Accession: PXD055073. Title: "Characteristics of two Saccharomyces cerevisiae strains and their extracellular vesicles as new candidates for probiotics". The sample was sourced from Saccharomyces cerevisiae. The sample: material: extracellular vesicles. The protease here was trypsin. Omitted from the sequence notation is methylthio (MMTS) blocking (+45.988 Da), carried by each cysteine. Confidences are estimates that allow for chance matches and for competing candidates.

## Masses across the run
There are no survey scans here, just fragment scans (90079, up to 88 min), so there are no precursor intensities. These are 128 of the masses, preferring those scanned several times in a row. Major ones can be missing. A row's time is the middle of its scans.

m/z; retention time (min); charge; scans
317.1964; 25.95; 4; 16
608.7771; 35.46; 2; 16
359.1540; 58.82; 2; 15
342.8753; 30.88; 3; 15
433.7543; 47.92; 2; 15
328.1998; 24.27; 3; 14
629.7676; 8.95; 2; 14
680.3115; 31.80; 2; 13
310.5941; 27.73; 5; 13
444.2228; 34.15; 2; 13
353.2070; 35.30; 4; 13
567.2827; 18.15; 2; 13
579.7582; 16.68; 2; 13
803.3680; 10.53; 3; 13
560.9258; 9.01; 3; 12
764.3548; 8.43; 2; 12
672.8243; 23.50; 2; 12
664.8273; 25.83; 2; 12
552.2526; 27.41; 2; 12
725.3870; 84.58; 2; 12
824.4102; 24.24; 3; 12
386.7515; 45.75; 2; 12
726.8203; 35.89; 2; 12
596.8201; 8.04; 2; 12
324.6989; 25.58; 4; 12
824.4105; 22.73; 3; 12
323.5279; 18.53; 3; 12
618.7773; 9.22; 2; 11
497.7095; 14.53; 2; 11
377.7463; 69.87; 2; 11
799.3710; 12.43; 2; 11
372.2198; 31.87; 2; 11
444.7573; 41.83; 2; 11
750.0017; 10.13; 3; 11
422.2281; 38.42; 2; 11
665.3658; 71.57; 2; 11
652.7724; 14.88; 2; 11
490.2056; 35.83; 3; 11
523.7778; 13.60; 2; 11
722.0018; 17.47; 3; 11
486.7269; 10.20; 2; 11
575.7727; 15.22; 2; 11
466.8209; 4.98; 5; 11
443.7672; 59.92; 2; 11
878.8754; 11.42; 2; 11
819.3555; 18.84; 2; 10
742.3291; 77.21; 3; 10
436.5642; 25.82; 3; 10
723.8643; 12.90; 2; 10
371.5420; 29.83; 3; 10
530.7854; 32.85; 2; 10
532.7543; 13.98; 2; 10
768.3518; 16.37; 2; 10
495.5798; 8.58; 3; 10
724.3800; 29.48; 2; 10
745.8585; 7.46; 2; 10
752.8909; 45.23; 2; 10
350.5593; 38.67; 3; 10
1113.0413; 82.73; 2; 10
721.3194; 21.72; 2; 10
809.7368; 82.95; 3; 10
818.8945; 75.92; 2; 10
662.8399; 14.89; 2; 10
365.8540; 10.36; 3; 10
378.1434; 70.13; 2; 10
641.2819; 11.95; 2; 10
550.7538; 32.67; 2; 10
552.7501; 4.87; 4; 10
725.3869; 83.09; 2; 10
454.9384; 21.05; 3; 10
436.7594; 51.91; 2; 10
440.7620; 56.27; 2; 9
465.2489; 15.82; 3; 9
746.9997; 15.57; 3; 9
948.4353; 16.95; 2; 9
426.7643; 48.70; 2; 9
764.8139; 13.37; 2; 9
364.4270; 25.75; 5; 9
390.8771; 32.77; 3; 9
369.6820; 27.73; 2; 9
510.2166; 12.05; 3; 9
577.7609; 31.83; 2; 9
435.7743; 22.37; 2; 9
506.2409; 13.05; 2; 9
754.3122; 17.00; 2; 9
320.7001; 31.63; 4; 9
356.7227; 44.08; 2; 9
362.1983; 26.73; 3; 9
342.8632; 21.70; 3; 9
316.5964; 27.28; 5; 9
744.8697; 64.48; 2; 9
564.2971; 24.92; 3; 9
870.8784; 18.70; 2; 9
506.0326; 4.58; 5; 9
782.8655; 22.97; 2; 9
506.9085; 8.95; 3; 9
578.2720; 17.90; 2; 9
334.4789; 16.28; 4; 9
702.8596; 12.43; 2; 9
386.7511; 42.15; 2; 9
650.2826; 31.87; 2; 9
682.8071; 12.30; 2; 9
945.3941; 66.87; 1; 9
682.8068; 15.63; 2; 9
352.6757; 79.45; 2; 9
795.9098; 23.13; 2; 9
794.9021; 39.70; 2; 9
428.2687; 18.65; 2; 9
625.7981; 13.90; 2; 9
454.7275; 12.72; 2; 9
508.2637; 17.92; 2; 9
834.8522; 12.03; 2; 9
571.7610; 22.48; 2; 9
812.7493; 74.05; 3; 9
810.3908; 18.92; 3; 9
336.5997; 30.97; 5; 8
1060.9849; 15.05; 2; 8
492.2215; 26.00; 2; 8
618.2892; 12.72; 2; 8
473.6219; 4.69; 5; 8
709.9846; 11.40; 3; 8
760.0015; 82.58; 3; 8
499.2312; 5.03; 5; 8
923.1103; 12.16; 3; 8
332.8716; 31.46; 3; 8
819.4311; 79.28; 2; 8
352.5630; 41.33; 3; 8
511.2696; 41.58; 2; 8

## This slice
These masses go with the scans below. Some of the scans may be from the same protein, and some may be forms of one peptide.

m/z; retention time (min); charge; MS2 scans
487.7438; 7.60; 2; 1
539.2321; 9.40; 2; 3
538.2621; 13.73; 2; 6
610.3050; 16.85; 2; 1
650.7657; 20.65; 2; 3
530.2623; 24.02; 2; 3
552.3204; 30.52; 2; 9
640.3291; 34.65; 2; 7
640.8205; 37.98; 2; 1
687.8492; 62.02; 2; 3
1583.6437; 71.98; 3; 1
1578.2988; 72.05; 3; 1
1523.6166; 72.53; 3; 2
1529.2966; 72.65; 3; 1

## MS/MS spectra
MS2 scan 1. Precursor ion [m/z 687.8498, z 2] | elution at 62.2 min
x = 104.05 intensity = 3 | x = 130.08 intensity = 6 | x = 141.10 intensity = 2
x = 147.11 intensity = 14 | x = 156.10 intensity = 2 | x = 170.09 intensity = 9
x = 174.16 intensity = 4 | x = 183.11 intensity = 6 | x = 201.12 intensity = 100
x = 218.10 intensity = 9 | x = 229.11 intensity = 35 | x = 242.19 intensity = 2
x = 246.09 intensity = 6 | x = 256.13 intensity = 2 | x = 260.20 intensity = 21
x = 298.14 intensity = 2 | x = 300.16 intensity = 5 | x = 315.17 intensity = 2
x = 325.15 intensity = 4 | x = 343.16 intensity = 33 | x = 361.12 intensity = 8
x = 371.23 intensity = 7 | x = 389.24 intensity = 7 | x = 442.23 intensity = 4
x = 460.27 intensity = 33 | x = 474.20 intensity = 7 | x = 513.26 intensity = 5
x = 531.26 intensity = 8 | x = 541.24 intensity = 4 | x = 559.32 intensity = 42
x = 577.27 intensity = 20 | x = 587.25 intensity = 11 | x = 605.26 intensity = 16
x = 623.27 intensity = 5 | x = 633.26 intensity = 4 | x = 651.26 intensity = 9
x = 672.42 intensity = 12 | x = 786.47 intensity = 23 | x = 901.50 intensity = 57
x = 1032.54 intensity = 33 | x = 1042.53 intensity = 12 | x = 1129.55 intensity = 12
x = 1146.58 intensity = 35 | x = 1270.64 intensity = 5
ID: EVNGLSLEEAWK [unlikely]
Source protein: NADPH-dependent alpha-keto amide reductase (YDL124W, Q07551), if the peptide is right
Assigned peaks: 130.08 -> y1-NH3, 147.11 -> y1, 201.12 -> a2, 229.11 -> b2, 315.17 -> a3, 325.15 -> b3-H2O, 343.16 -> b3, 371.23 -> internal GLSL, 513.26 -> b5, 1032.54 -> y9, 1042.53 -> b10, 1129.55 -> y10-NH3, 1146.58 -> y10

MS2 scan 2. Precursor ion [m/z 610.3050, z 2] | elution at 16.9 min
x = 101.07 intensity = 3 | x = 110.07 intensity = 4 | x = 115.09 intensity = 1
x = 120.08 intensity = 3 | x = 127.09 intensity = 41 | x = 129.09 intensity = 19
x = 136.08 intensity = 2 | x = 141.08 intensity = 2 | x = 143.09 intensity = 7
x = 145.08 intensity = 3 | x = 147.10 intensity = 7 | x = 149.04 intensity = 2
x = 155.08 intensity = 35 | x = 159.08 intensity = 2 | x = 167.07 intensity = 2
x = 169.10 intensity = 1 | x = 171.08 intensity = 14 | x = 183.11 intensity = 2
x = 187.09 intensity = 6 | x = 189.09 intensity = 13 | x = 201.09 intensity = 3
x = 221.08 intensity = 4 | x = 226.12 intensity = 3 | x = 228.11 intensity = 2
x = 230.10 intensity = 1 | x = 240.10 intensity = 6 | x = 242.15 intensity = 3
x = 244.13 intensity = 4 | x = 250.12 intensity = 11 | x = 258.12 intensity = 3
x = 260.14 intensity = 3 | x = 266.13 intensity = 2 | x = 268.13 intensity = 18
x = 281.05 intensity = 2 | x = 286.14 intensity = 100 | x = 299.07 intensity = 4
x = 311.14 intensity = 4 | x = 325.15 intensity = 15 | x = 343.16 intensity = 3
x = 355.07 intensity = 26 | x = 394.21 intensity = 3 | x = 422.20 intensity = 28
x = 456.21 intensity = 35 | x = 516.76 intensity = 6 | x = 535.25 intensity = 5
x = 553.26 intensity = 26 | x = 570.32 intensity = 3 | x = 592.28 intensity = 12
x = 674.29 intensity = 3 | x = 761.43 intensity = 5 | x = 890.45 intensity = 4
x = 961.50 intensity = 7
ID: unassigned

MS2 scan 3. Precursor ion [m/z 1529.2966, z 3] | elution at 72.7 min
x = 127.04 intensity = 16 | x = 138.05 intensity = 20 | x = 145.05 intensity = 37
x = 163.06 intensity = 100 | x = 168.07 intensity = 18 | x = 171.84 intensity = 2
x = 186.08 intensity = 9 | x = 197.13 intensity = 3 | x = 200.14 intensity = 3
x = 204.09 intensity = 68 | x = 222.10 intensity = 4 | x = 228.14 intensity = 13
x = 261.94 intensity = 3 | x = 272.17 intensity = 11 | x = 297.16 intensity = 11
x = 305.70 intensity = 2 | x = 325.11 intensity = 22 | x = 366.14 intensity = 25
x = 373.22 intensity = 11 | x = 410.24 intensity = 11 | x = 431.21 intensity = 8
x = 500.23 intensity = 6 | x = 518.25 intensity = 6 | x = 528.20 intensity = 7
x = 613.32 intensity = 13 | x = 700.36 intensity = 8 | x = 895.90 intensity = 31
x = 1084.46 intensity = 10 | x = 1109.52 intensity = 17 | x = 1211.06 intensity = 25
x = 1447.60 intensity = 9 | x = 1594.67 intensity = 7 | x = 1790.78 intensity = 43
ID: NLSIPVFFSEYGCNEVTPR plus an N-glycan near 2368 Da; its composition is open [probable]
Source protein: 1,3-beta-glucanosyltransferase GAS1 (GAS1, P22146)
Assigned peaks: 138.05 -> HexNAc fragment, 168.07 -> HexNAc-2H2O, 186.08 -> HexNAc-H2O, 197.13 -> internal PV, 200.14 -> a2, 204.09 -> HexNAc, 228.14 -> b2, 272.17 -> y2, 297.16 -> b3-H2O, 366.14 -> HexHexNAc, 373.22 -> y3, 410.24 -> b4-H2O, 528.20 -> Hex2HexNAc, 895.90 -> y15++, 1084.46 -> y9, 1109.52 -> Y0++, 1211.06 -> Y1++, 1447.60 -> y12, 1594.67 -> y13, 1790.78 -> y15

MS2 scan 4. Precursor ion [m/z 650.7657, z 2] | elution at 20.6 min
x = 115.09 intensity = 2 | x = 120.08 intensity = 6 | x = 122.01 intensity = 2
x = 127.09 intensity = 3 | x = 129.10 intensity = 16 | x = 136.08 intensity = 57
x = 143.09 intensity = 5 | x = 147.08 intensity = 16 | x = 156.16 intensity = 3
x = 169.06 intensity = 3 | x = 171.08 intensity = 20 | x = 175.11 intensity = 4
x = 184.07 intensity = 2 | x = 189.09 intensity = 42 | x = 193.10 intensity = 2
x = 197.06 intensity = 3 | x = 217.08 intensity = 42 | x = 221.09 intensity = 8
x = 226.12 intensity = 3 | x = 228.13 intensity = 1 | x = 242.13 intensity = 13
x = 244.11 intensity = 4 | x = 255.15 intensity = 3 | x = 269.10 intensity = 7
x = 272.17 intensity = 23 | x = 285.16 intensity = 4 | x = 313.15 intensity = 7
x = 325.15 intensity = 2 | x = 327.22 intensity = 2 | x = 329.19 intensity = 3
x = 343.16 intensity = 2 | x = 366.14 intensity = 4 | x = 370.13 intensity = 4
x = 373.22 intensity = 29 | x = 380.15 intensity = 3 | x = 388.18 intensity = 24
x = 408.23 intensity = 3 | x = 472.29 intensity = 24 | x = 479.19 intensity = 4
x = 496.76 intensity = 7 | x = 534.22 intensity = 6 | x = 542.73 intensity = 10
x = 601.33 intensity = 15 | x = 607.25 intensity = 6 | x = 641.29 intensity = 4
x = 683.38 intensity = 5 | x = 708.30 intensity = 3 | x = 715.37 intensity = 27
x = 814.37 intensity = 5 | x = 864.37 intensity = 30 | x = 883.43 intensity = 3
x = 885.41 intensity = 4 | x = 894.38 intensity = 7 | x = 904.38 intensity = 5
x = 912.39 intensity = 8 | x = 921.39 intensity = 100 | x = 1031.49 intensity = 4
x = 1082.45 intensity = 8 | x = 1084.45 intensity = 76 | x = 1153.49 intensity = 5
ID: SEYGCNEVTPR [confident]
Source protein: 1,3-beta-glucanosyltransferase GAS1 (GAS1, P22146)
Assigned peaks: 136.08 -> imm. Y, 189.09 -> a2, 193.10 -> internal YG-CO, 217.08 -> b2, 221.09 -> internal YG, 255.15 -> y2-NH3, 272.17 -> y2, 325.15 -> internal NEV-H2O, 343.16 -> internal NEV, 373.22 -> y3, 380.15 -> b3, 472.29 -> y4, 542.73 -> y9++, 601.33 -> y5, 715.37 -> y6, 864.37 -> y7, 921.39 -> y8, 1084.45 -> y9

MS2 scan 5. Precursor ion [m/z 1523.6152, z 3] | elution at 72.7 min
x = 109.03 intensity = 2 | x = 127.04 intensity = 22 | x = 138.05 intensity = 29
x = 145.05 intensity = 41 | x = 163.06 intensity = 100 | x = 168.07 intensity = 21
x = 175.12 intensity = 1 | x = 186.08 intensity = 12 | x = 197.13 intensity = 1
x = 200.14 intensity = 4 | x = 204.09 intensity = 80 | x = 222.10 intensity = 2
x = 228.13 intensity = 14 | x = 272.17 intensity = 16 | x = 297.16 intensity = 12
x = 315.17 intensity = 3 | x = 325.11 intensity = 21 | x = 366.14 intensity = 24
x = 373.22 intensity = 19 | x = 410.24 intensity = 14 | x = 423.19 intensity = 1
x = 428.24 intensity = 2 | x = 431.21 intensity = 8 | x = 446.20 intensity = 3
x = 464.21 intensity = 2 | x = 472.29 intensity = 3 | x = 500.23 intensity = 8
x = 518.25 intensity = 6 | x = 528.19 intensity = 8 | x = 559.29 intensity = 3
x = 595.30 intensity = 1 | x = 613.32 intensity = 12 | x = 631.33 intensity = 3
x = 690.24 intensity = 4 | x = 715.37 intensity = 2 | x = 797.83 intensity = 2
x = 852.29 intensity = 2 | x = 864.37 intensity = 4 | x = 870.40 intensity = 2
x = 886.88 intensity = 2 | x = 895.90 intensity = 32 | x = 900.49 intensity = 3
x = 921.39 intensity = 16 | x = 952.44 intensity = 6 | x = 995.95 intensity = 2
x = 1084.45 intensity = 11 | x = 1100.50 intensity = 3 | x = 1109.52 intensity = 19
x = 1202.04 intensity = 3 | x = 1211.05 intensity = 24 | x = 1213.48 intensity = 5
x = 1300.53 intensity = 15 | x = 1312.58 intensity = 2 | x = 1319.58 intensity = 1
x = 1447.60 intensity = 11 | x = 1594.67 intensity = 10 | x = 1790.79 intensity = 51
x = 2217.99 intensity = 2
ID: none found

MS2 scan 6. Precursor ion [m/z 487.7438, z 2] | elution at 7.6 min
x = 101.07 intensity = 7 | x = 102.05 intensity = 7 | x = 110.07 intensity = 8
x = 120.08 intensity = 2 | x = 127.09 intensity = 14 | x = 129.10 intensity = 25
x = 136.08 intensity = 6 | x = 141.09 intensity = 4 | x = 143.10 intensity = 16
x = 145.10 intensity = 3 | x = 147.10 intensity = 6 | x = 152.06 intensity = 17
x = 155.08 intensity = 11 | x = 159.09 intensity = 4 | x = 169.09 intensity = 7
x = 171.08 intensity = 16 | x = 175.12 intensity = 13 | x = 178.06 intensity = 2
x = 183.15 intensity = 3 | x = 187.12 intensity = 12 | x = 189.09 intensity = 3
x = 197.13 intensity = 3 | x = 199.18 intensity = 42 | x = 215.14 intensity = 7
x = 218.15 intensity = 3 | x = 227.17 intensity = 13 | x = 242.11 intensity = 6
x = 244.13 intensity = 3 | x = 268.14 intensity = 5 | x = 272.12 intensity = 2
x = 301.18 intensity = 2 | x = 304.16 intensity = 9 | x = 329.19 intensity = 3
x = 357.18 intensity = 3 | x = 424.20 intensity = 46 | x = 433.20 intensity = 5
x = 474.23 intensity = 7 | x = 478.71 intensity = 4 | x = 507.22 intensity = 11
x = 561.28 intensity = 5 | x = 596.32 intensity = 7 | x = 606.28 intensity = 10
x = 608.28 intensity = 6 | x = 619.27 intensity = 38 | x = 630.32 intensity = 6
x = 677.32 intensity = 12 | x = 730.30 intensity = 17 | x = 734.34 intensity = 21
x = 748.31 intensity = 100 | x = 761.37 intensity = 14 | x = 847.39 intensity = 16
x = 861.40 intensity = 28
ID: LLEGEEQ(+0.98)R [confident]
Assigned peaks: 102.05 -> imm. E, 175.12 -> y1, 199.18 -> a2, 227.17 -> b2, 304.16 -> y2, 433.20 -> y3, 619.27 -> y5, 730.30 -> y6-H2O, 748.31 -> y6, 861.40 -> y7

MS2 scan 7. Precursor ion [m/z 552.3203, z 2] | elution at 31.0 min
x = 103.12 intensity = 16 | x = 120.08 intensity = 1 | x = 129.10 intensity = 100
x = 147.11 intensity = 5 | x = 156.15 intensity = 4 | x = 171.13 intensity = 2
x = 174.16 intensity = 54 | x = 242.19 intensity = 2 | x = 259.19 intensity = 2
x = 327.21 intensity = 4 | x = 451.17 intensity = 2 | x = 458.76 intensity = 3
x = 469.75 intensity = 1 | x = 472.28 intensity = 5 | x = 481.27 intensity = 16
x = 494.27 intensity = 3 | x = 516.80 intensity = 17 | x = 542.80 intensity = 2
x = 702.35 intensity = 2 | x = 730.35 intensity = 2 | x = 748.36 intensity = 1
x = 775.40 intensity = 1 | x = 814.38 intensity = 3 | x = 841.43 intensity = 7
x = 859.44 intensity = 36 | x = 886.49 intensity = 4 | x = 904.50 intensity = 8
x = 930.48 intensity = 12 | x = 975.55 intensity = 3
ID: none found

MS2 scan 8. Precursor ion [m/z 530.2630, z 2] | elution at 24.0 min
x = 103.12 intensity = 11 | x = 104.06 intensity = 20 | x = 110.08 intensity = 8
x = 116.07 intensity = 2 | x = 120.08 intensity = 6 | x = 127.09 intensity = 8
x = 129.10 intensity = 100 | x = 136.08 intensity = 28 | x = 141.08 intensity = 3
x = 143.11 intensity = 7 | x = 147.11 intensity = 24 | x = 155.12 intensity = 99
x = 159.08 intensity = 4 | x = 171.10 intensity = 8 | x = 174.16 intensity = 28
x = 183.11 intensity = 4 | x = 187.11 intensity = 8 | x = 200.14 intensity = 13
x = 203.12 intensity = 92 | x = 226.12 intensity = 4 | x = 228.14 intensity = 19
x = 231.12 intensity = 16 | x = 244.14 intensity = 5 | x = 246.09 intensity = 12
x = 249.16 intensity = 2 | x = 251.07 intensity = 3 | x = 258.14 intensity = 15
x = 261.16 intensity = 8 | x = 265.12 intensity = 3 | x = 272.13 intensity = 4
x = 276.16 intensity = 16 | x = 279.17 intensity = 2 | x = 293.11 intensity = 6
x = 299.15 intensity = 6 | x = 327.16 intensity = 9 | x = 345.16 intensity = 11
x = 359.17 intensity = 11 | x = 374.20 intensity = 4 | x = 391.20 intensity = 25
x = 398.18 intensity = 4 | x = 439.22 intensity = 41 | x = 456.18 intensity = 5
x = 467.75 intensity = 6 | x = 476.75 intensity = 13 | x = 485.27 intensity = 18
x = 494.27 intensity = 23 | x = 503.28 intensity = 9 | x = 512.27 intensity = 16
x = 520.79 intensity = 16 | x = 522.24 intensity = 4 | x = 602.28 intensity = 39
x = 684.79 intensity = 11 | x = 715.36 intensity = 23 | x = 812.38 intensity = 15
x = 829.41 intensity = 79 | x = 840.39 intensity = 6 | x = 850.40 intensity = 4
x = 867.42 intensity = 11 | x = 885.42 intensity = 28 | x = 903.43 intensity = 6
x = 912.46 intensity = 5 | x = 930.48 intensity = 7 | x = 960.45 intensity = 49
ID: VMNLYYEK [confident]
Source protein: 1,3-beta-glucanosyltransferase GAS1 (GAS1, P22146)
Assigned peaks: 129.10 -> y1-H2O, 136.08 -> imm. Y, 147.11 -> y1, 203.12 -> a2, 231.12 -> b2, 276.16 -> y2, 345.16 -> b3, 359.17 -> internal MNL, 391.20 -> internal NLY, 439.22 -> y3, 456.18 -> internal YYE, 602.28 -> y4, 715.36 -> y5, 812.38 -> y6-NH3, 829.41 -> y6, 960.45 -> y7

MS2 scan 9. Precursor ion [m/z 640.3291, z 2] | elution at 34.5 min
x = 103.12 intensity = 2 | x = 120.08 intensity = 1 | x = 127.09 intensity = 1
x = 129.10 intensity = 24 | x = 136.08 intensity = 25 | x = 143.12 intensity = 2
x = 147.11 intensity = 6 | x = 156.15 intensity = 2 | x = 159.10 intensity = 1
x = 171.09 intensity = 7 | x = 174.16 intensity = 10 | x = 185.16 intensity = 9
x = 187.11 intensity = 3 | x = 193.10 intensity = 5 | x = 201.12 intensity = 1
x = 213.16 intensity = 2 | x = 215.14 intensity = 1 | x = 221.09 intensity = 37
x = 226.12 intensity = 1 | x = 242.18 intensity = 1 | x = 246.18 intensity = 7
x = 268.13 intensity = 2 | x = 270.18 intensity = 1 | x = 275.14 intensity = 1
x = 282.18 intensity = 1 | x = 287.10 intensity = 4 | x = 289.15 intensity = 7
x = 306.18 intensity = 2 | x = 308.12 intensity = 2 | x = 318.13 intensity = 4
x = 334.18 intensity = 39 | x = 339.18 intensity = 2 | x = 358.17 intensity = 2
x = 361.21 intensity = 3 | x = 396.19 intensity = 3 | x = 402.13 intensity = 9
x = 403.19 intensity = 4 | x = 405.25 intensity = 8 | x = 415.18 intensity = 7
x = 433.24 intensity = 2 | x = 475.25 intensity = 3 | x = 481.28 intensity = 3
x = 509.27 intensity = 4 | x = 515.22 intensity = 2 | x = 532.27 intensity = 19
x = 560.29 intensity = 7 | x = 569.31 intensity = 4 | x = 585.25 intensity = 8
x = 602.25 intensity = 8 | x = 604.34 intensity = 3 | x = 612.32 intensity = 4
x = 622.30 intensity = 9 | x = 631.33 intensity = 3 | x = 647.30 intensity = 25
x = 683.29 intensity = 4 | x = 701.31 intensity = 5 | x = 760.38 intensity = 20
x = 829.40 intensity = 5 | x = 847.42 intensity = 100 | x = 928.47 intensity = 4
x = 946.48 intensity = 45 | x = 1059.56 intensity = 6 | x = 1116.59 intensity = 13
ID: YGLVSIDGNDVK [confident]
Source protein: 1,3-beta-glucanosyltransferase GAS1 (GAS1, P22146)
Assigned peaks: 129.10 -> y1-H2O, 136.08 -> imm. Y, 147.11 -> y1, 185.16 -> internal LV-CO, 193.10 -> a2, 201.12 -> internal SI, 213.16 -> internal LV, 221.09 -> b2, 246.18 -> y2, 270.18 -> internal GLV, 287.10 -> internal DGN, 306.18 -> a3, 334.18 -> b3, 361.21 -> y3, 405.25 -> a4, 433.24 -> b4, 475.25 -> y4, 532.27 -> y5, 631.33 -> precursor-H2O++, 647.30 -> y6, 760.38 -> y7, 829.40 -> y8-H2O, 847.42 -> y8, 928.47 -> y9-H2O, 946.48 -> y9, 1059.56 -> y10, 1116.59 -> y11

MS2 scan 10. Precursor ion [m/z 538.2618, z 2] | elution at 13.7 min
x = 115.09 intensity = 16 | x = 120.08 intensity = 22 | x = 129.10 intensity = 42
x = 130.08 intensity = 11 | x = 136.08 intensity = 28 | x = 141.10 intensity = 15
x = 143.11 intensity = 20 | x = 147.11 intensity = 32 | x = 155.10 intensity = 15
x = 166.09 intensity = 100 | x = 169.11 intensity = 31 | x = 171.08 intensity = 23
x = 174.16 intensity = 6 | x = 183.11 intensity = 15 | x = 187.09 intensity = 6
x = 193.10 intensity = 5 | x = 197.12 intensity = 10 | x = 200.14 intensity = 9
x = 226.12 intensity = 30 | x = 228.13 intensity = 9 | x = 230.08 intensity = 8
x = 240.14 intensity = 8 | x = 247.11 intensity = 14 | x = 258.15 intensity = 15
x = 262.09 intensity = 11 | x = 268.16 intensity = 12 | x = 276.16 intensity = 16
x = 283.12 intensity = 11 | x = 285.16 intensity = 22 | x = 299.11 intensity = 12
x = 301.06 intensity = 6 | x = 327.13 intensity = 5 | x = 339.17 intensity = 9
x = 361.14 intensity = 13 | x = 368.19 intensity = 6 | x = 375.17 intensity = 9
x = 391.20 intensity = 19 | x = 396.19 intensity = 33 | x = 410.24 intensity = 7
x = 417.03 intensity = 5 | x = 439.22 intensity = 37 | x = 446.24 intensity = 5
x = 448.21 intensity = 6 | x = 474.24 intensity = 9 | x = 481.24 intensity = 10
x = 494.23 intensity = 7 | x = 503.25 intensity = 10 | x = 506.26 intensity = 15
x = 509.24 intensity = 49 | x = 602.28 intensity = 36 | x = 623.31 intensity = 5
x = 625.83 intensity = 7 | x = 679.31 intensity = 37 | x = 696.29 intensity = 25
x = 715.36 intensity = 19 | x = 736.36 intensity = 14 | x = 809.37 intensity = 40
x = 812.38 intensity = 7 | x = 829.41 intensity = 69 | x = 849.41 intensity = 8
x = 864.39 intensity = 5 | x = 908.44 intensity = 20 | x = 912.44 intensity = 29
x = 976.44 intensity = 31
Against scan 8, this peptide measures about 16.00 Da heavier. The peaks in common include scan 8's y1, y2, y3, y4, y5 and y6. Moved by the same mass: scan 8's b2 to 247.11, y7 to 976.44.
ID: VM(+15.99)NLYYEK [confident]
Source protein: 1,3-beta-glucanosyltransferase GAS1 (GAS1, P22146)
Assigned peaks: 129.10 -> y1-H2O, 136.08 -> imm. Y, 147.11 -> y1, 247.11 -> b2, 258.15 -> y2-H2O, 276.16 -> y2, 375.17 -> internal M(+15.99)NL, 391.20 -> internal NLY, 410.24 -> b4-CH4SO, 439.22 -> y3, 474.24 -> b4, 506.26 -> precursor-CH4SO++, 602.28 -> y4, 715.36 -> y5, 812.38 -> y6-NH3, 829.41 -> y6, 912.44 -> y7-CH4SO, 976.44 -> y7

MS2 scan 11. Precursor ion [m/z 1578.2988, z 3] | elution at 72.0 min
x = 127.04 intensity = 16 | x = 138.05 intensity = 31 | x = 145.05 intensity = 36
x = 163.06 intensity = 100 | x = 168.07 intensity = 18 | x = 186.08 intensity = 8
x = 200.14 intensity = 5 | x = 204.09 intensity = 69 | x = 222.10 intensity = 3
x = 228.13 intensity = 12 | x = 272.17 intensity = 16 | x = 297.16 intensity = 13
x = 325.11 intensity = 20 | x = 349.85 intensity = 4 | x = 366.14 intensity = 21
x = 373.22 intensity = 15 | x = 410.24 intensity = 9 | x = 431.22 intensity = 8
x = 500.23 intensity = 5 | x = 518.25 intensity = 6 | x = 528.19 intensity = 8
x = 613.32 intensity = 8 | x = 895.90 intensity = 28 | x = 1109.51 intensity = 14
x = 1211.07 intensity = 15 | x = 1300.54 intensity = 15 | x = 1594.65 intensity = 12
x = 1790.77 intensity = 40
ID: NLSIPVFFSEYGCNEVTPR, glycosylated (about 2515 Da of glycan, composition uncertain) [probable]
Source protein: 1,3-beta-glucanosyltransferase GAS1 (GAS1, P22146)
Assigned peaks: 138.05 -> HexNAc fragment, 168.07 -> HexNAc-2H2O, 186.08 -> HexNAc-H2O, 200.14 -> a2, 204.09 -> HexNAc, 228.13 -> b2, 272.17 -> y2, 297.16 -> b3-H2O, 366.14 -> HexHexNAc, 373.22 -> y3, 410.24 -> b4-H2O, 528.19 -> Hex2HexNAc, 895.90 -> y15++, 1109.51 -> Y0++, 1211.07 -> Y1++, 1300.54 -> y11, 1594.65 -> y13, 1790.77 -> y15

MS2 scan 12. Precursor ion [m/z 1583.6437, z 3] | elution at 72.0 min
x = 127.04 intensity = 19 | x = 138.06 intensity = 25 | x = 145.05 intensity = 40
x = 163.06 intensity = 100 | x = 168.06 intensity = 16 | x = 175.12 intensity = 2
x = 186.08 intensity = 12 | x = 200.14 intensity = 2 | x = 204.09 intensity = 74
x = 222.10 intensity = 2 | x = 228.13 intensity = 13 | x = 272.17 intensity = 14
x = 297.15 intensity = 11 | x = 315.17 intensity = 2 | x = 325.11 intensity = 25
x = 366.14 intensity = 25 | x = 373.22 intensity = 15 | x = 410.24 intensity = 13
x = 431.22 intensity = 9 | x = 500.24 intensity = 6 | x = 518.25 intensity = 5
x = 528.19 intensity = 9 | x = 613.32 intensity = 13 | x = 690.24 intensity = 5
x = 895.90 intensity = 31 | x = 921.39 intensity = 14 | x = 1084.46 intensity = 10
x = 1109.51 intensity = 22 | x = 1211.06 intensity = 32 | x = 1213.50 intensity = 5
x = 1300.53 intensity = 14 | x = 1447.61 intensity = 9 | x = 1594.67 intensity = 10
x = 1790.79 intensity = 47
ID: NLSIPVFFSEYGCNEVTPR with an N-glycan of about 2530 Da, composition not settled, taking the precursor as the M+1 isotope peak [probable]
Source protein: 1,3-beta-glucanosyltransferase GAS1 (GAS1, P22146)
Assigned peaks: 138.06 -> HexNAc fragment, 168.06 -> HexNAc-2H2O, 175.12 -> y1, 186.08 -> HexNAc-H2O, 200.14 -> a2, 204.09 -> HexNAc, 228.13 -> b2, 272.17 -> y2, 297.15 -> b3-H2O, 315.17 -> b3, 366.14 -> HexHexNAc, 373.22 -> y3, 410.24 -> b4-H2O, 528.19 -> Hex2HexNAc, 895.90 -> y15++, 921.39 -> y8, 1084.46 -> y9, 1109.51 -> Y0++, 1211.06 -> Y1++, 1213.50 -> y10, 1300.53 -> y11, 1594.67 -> y13, 1790.79 -> y15

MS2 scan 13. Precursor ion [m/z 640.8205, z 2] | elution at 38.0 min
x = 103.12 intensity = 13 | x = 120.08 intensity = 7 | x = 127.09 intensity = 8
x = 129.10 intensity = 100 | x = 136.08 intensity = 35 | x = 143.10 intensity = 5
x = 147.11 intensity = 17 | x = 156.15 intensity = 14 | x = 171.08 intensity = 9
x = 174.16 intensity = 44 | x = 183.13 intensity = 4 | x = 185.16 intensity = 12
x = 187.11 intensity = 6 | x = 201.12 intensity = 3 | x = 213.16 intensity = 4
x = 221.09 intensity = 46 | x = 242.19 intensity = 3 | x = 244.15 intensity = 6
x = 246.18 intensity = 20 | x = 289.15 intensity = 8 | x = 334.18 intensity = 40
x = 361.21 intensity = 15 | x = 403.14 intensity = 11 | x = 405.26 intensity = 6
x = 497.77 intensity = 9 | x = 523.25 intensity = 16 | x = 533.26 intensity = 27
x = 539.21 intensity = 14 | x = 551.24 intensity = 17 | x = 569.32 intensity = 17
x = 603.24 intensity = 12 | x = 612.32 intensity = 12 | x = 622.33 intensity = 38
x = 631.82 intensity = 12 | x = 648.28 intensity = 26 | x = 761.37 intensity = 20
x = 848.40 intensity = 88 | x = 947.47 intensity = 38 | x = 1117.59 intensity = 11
Compared with scan 9, the neutral mass is about 0.98 Da heavier. The peaks in common include that scan's b2, b3, y2 and y3. Shifted by that mass: that scan's y5 to 533.26, y6 to 648.28, y7 to 761.37, y8 to 848.40, y9 to 947.47.
ID: YGLVSIDGN(+0.98)DVK [confident]
Source protein: 1,3-beta-glucanosyltransferase GAS1 (GAS1, P22146)
Assigned peaks: 129.10 -> y1-H2O, 136.08 -> imm. Y, 185.16 -> internal LV-CO, 187.11 -> internal VS, 201.12 -> internal SI, 213.16 -> internal LV, 221.09 -> b2, 246.18 -> y2, 334.18 -> b3, 361.21 -> y3, 533.26 -> y5, 631.82 -> precursor-H2O++, 648.28 -> y6, 761.37 -> y7, 848.40 -> y8, 947.47 -> y9, 1117.59 -> y11

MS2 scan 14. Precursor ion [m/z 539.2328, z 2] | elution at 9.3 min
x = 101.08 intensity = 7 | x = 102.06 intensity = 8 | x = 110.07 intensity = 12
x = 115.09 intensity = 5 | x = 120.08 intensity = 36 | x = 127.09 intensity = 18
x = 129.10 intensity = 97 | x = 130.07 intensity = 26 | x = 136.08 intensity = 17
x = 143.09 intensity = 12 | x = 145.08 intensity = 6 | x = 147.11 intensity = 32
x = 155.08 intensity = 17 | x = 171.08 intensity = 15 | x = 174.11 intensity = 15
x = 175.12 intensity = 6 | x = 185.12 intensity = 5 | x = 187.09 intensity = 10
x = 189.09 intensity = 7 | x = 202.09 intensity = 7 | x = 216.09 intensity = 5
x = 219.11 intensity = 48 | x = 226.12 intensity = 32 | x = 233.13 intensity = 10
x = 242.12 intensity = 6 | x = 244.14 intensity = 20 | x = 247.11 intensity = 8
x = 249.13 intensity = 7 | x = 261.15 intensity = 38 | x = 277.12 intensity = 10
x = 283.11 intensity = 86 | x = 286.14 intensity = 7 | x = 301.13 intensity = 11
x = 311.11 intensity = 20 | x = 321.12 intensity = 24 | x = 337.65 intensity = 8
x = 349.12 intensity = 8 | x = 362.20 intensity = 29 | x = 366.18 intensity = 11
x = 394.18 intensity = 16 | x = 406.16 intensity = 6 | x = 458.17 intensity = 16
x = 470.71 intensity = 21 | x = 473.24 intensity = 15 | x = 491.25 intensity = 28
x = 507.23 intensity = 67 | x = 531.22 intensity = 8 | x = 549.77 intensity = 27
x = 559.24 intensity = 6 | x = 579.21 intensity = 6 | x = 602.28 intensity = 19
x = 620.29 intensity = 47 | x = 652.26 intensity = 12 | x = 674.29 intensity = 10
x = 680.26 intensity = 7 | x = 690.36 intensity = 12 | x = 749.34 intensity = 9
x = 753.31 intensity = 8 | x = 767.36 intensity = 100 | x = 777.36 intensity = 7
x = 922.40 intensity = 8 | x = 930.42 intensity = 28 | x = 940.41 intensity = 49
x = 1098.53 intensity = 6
ID: M(+15.99)YFEETNK [confident]
Source protein: 1,3-beta-glucanosyltransferase GAS1 (GAS1, P22146)
Assigned peaks: 102.06 -> imm. E, 120.08 -> imm. F, 136.08 -> imm. Y, 247.11 -> b2-CH4SO, 261.15 -> y2, 283.11 -> a2, 311.11 -> b2, 362.20 -> y3, 394.18 -> b3-CH4SO, 406.16 -> internal FEE, 458.17 -> b3, 473.24 -> y4-H2O, 491.25 -> y4, 507.23 -> precursor-CH4SO++, 602.28 -> y5-H2O, 620.29 -> y5, 652.26 -> b5-CH4SO, 749.34 -> y6-H2O, 753.31 -> b6-CH4SO, 767.36 -> y6, 930.42 -> y7

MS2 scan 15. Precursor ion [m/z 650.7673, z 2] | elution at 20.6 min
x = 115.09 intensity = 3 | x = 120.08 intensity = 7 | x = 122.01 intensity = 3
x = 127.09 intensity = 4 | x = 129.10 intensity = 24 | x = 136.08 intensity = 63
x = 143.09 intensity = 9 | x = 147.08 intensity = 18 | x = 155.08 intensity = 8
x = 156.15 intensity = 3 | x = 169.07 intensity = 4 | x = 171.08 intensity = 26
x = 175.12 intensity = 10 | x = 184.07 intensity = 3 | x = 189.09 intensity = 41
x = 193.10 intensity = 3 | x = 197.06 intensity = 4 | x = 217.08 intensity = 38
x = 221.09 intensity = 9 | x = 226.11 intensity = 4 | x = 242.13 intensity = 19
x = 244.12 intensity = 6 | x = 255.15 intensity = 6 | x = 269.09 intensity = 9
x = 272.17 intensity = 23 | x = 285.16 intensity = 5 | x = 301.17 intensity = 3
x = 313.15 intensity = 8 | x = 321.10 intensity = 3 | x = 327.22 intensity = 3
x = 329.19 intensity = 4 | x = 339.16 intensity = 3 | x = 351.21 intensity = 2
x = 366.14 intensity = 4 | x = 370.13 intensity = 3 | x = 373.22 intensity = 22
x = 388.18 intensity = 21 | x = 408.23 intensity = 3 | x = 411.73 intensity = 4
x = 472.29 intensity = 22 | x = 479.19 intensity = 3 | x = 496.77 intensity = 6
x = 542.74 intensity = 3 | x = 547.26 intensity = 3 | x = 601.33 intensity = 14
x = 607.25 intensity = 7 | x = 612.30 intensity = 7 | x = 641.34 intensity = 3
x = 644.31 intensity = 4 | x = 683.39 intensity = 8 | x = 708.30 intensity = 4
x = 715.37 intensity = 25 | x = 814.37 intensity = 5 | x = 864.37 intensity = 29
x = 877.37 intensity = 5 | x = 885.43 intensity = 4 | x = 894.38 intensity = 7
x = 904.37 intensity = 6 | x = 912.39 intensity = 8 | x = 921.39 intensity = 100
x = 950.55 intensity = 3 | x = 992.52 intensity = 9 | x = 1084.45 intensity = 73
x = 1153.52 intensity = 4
The same precursor as scan 4 and at about the same time. Shared peaks include scan 4's y3, y4, y5, y6, y7, y8, y9 and y9++.
ID: SEYGCNEVTPR [confident]
Source protein: 1,3-beta-glucanosyltransferase GAS1 (GAS1, P22146)
Assigned peaks: 136.08 -> imm. Y, 189.09 -> a2, 193.10 -> internal YG-CO, 217.08 -> b2, 221.09 -> internal YG, 255.15 -> y2-NH3, 272.17 -> y2, 301.17 -> y5++, 373.22 -> y3, 472.29 -> y4, 542.74 -> y9++, 601.33 -> y5, 607.25 -> y10++, 715.37 -> y6, 864.37 -> y7, 904.37 -> y8-NH3, 921.39 -> y8, 1084.45 -> y9

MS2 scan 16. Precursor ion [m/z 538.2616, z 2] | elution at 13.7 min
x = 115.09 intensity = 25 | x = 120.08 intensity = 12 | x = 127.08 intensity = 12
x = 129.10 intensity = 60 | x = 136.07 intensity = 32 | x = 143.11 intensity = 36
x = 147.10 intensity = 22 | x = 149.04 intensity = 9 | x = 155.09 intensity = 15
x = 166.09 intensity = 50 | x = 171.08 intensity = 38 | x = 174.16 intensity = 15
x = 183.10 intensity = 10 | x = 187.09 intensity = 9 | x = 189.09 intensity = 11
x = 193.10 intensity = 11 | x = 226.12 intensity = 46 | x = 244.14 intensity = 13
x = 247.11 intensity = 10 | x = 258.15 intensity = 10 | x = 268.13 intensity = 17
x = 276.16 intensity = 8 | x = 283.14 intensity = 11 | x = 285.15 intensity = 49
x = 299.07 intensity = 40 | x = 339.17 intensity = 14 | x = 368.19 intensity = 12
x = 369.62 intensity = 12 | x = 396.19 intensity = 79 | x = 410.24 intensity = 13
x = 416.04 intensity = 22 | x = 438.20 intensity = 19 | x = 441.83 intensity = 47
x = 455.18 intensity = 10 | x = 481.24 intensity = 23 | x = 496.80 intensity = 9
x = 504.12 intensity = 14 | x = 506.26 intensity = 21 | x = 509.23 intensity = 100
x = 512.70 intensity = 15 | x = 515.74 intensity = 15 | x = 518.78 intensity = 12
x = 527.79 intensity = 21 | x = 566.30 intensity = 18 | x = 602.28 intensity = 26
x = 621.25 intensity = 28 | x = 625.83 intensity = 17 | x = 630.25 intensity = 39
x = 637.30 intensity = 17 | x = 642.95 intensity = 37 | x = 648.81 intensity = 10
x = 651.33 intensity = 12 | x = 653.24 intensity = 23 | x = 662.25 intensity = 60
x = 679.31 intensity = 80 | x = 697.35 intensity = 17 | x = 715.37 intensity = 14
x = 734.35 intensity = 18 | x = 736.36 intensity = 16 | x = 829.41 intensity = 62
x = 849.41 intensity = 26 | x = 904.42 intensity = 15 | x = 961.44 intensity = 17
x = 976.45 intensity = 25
The same precursor as scan 10 and at about the same time. Shared peaks include that scan's b2, y2, y4, y5, y6 and y7.
ID: VM(+15.99)NLYYEK [probable]
Source protein: 1,3-beta-glucanosyltransferase GAS1 (GAS1, P22146)
Assigned peaks: 136.07 -> imm. Y, 247.11 -> b2, 258.15 -> y2-H2O, 276.16 -> y2, 410.24 -> b4-CH4SO, 506.26 -> precursor-CH4SO++, 602.28 -> y4, 637.30 -> b5, 715.37 -> y5, 829.41 -> y6, 976.45 -> y7

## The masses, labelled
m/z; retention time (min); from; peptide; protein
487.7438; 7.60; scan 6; LLEGEEQ(+0.98)R; -
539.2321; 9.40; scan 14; M(+15.99)YFEETNK; GAS1
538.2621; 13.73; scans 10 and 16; VM(+15.99)NLYYEK; GAS1
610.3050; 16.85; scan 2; unknown; -
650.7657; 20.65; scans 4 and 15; SEYGCNEVTPR; GAS1
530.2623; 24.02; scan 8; VMNLYYEK; GAS1
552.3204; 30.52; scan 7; unknown; -
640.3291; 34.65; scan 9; YGLVSIDGNDVK; GAS1
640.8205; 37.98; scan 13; YGLVSIDGN(+0.98)DVK; GAS1
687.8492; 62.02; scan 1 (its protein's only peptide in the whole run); EVNGLSLEEAWK (only a guess); YDL124W, if the peptide is right (rests on one peptide)
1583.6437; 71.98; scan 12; NLSIPVFFSEYGCNEVTPR plus an N-glycan near 2530 Da; its composition is open, taking the precursor as the M+1 isotope peak; GAS1
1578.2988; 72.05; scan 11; NLSIPVFFSEYGCNEVTPR carrying about 2515 Da of N-glycan of unsettled composition; GAS1
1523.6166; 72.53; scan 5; unknown; -
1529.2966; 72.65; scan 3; NLSIPVFFSEYGCNEVTPR plus an N-glycan near 2368 Da; its composition is open; GAS1

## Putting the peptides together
- Scans 3, 4, 8, 9, 10, 11, 12, 13, 14, 15 and 16: 5 peptides of 1,3-beta-glucanosyltransferase GAS1 (GAS1, P22146). These scans cover residues 253-271, 295-314 and 430-437 of its 559 residues.